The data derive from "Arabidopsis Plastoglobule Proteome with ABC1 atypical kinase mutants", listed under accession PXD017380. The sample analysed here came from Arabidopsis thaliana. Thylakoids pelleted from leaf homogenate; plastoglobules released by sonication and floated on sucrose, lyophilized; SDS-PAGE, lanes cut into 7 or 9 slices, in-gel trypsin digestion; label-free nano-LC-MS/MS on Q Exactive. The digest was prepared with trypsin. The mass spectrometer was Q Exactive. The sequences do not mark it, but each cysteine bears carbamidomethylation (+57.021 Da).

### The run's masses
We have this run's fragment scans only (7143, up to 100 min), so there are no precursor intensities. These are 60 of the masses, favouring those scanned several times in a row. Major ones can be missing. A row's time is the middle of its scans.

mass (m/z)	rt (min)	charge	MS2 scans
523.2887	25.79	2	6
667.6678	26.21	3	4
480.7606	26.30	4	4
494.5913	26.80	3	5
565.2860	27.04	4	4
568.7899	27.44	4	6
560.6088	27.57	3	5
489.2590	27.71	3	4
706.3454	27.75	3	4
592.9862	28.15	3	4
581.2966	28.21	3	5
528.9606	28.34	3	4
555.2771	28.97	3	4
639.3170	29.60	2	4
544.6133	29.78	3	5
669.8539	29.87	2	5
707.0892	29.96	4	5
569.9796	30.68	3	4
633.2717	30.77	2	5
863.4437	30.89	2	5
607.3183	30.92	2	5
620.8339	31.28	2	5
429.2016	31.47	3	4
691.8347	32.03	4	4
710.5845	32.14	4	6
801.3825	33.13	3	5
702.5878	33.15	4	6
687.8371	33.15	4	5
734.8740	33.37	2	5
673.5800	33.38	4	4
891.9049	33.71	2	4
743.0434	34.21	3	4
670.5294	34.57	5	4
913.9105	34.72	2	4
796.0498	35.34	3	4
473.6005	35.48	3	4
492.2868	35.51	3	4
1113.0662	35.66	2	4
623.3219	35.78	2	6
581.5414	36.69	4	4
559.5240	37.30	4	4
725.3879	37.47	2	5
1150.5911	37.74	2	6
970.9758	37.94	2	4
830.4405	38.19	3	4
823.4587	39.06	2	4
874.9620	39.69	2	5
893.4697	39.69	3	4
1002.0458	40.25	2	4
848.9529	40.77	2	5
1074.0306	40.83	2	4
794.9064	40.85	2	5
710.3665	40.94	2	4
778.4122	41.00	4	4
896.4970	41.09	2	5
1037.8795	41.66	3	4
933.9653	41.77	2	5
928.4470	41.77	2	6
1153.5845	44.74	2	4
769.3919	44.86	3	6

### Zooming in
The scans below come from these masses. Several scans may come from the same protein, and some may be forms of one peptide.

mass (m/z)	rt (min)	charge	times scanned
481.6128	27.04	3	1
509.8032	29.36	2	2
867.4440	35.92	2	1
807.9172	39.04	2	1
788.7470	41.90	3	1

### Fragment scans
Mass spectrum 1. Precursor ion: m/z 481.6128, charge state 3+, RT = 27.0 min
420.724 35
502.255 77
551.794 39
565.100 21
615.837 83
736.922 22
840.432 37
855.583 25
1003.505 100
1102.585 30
Candidate sequences: {"VLKVYGPHFASPK": 0.90}
Protein: Glutathione S-transferase F9 (GSTF9, O80852)
Peaks accounted for:
840.432 y8
420.724 y8(2+)
1003.505 y9
502.255 y9(2+)
551.794 y10(2+)
615.837 y11(2+)

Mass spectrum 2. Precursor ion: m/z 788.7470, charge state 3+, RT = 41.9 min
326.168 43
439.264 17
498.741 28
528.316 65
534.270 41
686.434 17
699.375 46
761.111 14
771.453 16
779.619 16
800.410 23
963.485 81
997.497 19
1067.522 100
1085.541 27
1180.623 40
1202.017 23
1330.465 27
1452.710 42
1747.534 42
Candidate sequences: {"M(ox)AIVHDIAEAIVGDITPSDGVPK": 0.90}
Protein: 5'-deoxynucleotidase (C24_LOCUS2574, A0A5S9VYD3)
Peaks accounted for:
699.375 y7
800.410 y8
1085.541 y11
498.741 b9(2+)
1067.522 b10
534.270 b10(2+)
1180.623 b11

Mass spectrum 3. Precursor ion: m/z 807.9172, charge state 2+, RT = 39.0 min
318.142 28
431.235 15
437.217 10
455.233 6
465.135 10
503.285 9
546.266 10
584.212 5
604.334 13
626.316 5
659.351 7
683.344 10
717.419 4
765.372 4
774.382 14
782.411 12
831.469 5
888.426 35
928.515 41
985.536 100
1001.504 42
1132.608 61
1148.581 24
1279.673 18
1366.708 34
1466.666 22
Candidate sequences: {"FTSFFGPNITAEVGK": 0.99}
Protein: APE1 (AXX17_At5g36010, A0A384KYJ2)
Peaks accounted for:
503.285 y5
604.334 y6
717.419 y7
831.469 y8
928.515 y9
985.536 y10
1132.608 y11
1279.673 y12
1366.708 y13
626.316 internal-PNITAE

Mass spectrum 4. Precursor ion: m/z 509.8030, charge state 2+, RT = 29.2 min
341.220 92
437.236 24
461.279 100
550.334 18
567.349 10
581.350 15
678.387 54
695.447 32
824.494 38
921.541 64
Candidate sequences: {"PPELIQPPK": 0.99}
Protein: Phosphoribulokinase, chloroplastic (At1g32060, P25697)
Peaks accounted for:
341.220 y3
695.447 y6
824.494 y7
921.541 y8
461.279 y8(2+)
437.236 b4
550.334 b5
678.387 b6

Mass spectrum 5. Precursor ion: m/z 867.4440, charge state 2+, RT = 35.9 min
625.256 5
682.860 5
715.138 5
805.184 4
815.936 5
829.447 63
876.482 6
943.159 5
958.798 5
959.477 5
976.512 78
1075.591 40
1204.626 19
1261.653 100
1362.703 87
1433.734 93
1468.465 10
Candidate sequences: {"NSVATGEVFPLESEVR": 0.90}
Protein: 3-isopropylmalate dehydratase small subunit 2 (SSU2, Q9ZW84)
Peaks accounted for:
829.447 y7
976.512 y8
1075.591 y9
1204.626 y10
1261.653 y11
1362.703 y12
1433.734 y13
959.477 y8-NH3

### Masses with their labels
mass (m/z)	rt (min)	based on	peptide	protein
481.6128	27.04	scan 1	VLKVYGPHFASPK	GSTF9
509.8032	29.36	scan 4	PPELIQPPK	At1g32060
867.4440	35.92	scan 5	NSVATGEVFPLESEVR	SSU2
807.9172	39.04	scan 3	FTSFFGPNITAEVGK	APE1 (A0A384KYJ2)
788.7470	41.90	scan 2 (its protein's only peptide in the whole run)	M(ox)AIVHDIAEAIVGDITPSDGVPK	5'-deoxynucleotidase (A0A5S9VYD3) (rests on one peptide)